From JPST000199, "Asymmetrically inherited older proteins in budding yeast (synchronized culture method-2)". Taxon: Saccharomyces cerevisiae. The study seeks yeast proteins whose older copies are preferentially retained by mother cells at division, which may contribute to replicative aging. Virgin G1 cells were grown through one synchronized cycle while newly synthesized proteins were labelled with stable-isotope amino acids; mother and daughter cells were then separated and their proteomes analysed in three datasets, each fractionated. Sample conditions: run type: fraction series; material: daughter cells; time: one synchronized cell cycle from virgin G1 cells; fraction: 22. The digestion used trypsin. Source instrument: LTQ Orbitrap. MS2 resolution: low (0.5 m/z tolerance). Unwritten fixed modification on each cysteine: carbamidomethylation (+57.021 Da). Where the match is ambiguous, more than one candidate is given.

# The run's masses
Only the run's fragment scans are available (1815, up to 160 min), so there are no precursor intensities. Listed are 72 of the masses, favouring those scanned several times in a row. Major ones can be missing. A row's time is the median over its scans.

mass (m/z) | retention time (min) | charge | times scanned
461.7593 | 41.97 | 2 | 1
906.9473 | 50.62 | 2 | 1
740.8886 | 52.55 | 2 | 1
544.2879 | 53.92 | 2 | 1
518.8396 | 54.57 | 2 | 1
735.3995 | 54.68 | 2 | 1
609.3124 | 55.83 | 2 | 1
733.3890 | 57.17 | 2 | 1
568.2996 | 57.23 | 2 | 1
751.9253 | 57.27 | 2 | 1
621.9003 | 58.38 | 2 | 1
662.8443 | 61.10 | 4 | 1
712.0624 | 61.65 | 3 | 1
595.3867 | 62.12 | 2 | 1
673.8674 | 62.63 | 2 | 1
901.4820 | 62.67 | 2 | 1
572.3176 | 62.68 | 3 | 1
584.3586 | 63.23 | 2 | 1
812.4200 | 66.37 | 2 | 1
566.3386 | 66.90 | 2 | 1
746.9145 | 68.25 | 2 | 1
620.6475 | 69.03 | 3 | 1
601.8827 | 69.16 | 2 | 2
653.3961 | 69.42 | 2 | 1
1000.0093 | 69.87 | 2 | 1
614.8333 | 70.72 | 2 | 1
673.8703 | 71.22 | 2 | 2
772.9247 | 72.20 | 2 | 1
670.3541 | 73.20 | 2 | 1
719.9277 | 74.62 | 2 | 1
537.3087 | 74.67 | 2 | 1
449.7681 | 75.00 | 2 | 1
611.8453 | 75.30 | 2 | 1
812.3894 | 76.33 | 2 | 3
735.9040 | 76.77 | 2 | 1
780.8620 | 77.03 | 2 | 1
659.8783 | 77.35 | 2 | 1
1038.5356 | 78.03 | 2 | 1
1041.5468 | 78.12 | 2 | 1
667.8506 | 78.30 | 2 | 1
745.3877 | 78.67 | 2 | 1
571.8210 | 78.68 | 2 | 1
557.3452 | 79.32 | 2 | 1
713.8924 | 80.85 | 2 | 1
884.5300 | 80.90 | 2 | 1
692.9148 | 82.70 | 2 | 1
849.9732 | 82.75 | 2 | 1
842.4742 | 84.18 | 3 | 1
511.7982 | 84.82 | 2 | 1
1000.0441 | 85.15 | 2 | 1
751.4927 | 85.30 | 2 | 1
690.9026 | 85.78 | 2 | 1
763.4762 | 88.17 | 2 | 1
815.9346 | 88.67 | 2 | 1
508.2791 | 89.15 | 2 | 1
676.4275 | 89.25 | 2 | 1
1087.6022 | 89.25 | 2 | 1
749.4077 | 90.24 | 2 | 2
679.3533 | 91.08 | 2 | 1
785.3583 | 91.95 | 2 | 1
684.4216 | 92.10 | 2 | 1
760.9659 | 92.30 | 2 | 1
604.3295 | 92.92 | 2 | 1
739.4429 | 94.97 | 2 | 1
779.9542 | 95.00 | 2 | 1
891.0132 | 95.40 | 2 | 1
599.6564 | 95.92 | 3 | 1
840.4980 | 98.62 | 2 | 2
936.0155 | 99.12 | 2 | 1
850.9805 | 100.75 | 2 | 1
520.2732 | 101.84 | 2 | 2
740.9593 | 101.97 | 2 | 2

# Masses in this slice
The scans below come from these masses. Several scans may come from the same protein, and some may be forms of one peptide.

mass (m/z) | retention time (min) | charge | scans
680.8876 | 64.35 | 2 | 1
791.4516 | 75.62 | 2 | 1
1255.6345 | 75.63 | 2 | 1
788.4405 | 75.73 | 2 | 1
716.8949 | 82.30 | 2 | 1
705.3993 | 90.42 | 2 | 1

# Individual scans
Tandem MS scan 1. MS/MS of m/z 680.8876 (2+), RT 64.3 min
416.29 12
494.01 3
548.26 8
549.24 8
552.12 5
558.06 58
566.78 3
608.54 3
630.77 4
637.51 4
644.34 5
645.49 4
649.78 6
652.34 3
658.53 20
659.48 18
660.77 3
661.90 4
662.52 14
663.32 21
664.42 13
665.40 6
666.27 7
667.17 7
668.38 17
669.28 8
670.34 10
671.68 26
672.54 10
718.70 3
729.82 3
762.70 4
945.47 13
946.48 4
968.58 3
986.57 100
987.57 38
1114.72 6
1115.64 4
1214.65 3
Candidate: FVKPCVVDVAVK, probability 99%
From: C-22 sterol desaturase ERG5 (ERG5, P54781)
Labelled peaks: y4 416.29; y9^2 494.01; y10^2 558.06; prec-H2O^2 671.68; b8 945.47; b8 13C 946.48; y9-H2O 968.58; y9 986.57; y9 13C 987.57; y10 1114.72; b11 1214.65

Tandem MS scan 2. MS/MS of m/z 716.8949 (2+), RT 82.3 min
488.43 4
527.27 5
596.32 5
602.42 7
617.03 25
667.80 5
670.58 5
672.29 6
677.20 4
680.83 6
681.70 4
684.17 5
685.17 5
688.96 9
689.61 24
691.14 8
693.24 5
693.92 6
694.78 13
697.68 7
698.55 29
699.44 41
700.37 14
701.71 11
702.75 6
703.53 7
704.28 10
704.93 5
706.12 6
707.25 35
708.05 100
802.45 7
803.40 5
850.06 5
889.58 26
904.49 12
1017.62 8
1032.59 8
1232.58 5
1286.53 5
Candidate: QSSLQSLSNSLIR, probability 99%
From: DNA repair protein RAD50 (RAD50, P12753)
Labelled peaks: y4 488.43; b5-NH3 527.27; y5 602.42; y6 689.61; prec-H2O^2 708.05; y7 802.45; y8 889.58; y9 1017.62; b10 1032.59

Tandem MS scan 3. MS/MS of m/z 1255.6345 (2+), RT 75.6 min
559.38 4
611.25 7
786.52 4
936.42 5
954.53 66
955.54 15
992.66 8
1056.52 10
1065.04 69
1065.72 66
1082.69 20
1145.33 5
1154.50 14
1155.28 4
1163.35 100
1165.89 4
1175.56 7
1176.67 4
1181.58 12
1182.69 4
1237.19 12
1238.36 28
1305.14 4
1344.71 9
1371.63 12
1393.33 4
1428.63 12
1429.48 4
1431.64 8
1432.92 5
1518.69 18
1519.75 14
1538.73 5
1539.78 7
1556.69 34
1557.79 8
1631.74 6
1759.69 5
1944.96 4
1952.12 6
Candidate: GQPVPSGQQISSYVQPANINSPNK, probability 99%
From: CCR4-NOT transcriptional complex subunit CAF120 (CAF120, P53836)
Labelled peaks: y5 559.38; y7 786.52; y9-H2O 936.42; y9 954.53; y9 13C 955.54; b10 992.66; y20-H2O^2 or y20-NH3^2 1056.52; y20^2 1065.04; y10 1082.69; y22-H2O^2 or y22-NH3^2 1154.50; y22^2 1163.35; y11 1181.58; y11 13C 1182.69; y12 1344.71; b14 1428.63; b14 13C 1429.48; y13 1431.64; y14 1518.69; y14 13C 1519.75; b15-H2O 1538.73; b15-NH3 1539.78; b15 1556.69; b15 13C 1557.79; y15 1631.74; y16 1759.69; y18 1944.96; b19 1952.12

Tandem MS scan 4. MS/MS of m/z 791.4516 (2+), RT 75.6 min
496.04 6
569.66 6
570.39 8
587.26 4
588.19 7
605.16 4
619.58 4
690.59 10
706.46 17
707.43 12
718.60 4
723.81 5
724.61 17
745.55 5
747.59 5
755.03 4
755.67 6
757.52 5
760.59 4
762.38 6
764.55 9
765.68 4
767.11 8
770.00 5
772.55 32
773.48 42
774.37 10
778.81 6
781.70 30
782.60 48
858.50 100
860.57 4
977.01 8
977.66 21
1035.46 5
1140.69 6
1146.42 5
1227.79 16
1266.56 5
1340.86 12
Candidate: QIISYLPAATATQAK(+6), probability 80%
From: Elongator complex protein 5 (IKI1, P38874), if the peptide is right
Labelled peaks: b5-H2O 587.26; a6 690.59; prec-H2O^2 782.60; y10 977.66; y11 1140.69; y12 1227.79; y13 1340.86

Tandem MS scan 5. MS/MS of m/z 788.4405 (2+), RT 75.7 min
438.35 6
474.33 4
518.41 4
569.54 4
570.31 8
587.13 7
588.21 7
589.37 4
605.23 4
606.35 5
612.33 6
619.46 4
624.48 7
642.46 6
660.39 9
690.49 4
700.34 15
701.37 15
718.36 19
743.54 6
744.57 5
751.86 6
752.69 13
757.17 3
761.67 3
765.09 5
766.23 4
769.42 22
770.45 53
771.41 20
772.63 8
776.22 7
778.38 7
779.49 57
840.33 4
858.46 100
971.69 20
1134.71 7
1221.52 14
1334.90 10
Candidate: QIISYLPAATATQAK, probability 99%
From: Elongator complex protein 5 (IKI1, P38874)
Labelled peaks: y5 518.41; b5 605.23; y6 619.46; b6-H2O 700.34; b6 718.36; y8-H2O 743.54; prec-H2O^2 779.49; y9 858.46; y10 971.69; y11 1134.71; y12 1221.52; y13 1334.90

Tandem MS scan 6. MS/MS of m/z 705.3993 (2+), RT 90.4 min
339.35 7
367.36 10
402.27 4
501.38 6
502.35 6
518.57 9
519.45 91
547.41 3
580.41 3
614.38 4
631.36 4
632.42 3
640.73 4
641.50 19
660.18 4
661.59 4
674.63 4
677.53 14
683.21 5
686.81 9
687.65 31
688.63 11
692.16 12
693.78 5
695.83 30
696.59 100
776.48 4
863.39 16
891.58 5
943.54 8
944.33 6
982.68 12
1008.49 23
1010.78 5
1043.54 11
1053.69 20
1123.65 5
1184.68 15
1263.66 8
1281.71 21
Candidate: unassigned

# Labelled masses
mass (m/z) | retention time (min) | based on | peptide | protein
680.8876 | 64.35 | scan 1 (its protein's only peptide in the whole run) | FVKPCVVDVAVK | ERG5 (rests on one peptide)
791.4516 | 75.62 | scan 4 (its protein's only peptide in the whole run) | QIISYLPAATATQAK(+6) (uncertain) | IKI1, if the peptide is right (rests on one peptide)
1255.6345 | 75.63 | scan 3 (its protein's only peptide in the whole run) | GQPVPSGQQISSYVQPANINSPNK | CAF120 (rests on one peptide)
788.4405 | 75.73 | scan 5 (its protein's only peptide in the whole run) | QIISYLPAATATQAK | IKI1 (rests on one peptide)
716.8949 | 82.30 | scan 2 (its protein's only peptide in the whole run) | QSSLQSLSNSLIR | RAD50 (rests on one peptide)
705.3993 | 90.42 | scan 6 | unassigned | -